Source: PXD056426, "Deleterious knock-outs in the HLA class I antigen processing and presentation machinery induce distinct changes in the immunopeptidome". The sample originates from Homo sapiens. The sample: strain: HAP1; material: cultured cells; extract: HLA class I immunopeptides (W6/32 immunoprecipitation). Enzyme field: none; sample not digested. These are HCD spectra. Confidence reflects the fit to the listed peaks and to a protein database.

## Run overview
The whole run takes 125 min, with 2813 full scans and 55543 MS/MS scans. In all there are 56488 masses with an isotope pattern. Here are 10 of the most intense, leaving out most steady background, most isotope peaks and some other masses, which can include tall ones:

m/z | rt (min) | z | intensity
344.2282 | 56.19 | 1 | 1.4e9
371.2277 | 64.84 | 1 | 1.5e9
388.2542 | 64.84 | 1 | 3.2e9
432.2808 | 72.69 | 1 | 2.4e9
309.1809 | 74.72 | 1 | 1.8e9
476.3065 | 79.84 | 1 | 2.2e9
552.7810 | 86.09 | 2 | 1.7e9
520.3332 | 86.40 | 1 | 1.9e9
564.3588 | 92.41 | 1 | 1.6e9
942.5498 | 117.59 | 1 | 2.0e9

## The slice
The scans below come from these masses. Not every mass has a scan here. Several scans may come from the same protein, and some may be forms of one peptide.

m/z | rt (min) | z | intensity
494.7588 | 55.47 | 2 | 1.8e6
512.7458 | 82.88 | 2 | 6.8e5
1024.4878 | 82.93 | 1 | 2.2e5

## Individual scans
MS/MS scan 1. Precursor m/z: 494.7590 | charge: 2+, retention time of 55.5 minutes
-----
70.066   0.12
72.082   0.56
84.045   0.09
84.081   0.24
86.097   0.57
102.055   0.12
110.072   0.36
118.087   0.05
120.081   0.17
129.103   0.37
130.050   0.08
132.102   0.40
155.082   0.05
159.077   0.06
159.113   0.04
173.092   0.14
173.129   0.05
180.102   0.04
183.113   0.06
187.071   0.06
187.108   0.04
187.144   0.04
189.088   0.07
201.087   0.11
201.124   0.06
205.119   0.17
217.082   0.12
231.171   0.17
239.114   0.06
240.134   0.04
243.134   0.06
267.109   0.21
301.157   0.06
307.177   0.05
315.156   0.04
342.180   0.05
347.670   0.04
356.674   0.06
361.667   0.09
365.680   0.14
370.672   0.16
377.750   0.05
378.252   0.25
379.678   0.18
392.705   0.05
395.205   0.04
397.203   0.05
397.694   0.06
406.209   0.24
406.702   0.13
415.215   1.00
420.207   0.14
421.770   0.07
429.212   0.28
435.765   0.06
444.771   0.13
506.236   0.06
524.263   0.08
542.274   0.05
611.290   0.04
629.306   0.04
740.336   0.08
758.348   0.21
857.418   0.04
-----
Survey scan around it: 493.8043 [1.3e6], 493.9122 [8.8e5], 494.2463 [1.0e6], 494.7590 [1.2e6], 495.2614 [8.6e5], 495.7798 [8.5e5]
Possible peptides:
* HEKFSEVL (confidence 0.99)
Explained peaks:
ion	m/z
imm L/I	86.097
imm V	72.082
y1	132.102
imm H	110.072
b7^2	429.212
imm K-NH3	84.081
b6	758.348
b2	267.109
b6^2	379.678
imm F	120.081
y2	231.171
b6-H2O^2	370.672
b7-H2O^2	420.207
imm E	102.055
SE internal	217.082
imm E-H2O	84.045
b6-H2O	740.336
b4-H2O	524.263
SE-CO internal	189.088
a2	239.114
b4	542.274
b3	395.205
b5^2	315.156
b7	857.418
b5-H2O	611.290
b5	629.306

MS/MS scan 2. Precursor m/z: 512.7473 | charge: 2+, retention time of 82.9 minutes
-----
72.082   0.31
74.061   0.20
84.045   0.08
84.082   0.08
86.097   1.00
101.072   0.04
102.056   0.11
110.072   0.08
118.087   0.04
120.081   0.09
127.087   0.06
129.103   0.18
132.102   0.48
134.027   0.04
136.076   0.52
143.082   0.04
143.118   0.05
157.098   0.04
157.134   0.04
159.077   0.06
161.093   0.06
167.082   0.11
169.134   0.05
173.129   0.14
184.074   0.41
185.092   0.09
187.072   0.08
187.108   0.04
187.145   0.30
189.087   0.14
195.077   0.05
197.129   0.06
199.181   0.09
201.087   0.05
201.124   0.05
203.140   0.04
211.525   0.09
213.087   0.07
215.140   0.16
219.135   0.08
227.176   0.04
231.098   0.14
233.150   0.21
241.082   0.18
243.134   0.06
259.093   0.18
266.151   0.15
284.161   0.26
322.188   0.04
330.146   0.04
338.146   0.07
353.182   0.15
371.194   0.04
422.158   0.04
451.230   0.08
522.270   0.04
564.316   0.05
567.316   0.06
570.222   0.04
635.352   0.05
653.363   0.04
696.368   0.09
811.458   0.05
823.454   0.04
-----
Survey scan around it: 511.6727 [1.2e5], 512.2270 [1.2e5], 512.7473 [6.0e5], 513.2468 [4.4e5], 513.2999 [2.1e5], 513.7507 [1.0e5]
Possible peptides:
* EEYPSVSTL (confidence 0.90)
Explained peaks:
ion	m/z
imm L/I	86.097
imm Y	136.076
y1	132.102
imm V	72.082
PSV internal	284.161
y2	233.150
imm T	74.061
b2	259.093
b2-H2O	241.082
y2-H2O	215.140
PSV-H2O internal	266.151
a2	231.098
ST internal	189.087
a1	102.056
PS-H2O internal	167.082
PS internal	185.092
imm E-H2O	84.045
ST-CO internal	161.093
b3	422.158
SV internal	187.108
PSVS internal	371.194
PS-CO internal	157.098

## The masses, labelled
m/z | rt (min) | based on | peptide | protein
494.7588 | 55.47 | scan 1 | HEKFSEVL | CKB
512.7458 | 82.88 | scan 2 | EEYPSVSTL | ZBTB11
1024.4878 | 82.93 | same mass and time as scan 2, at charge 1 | EEYPSVSTL | ZBTB11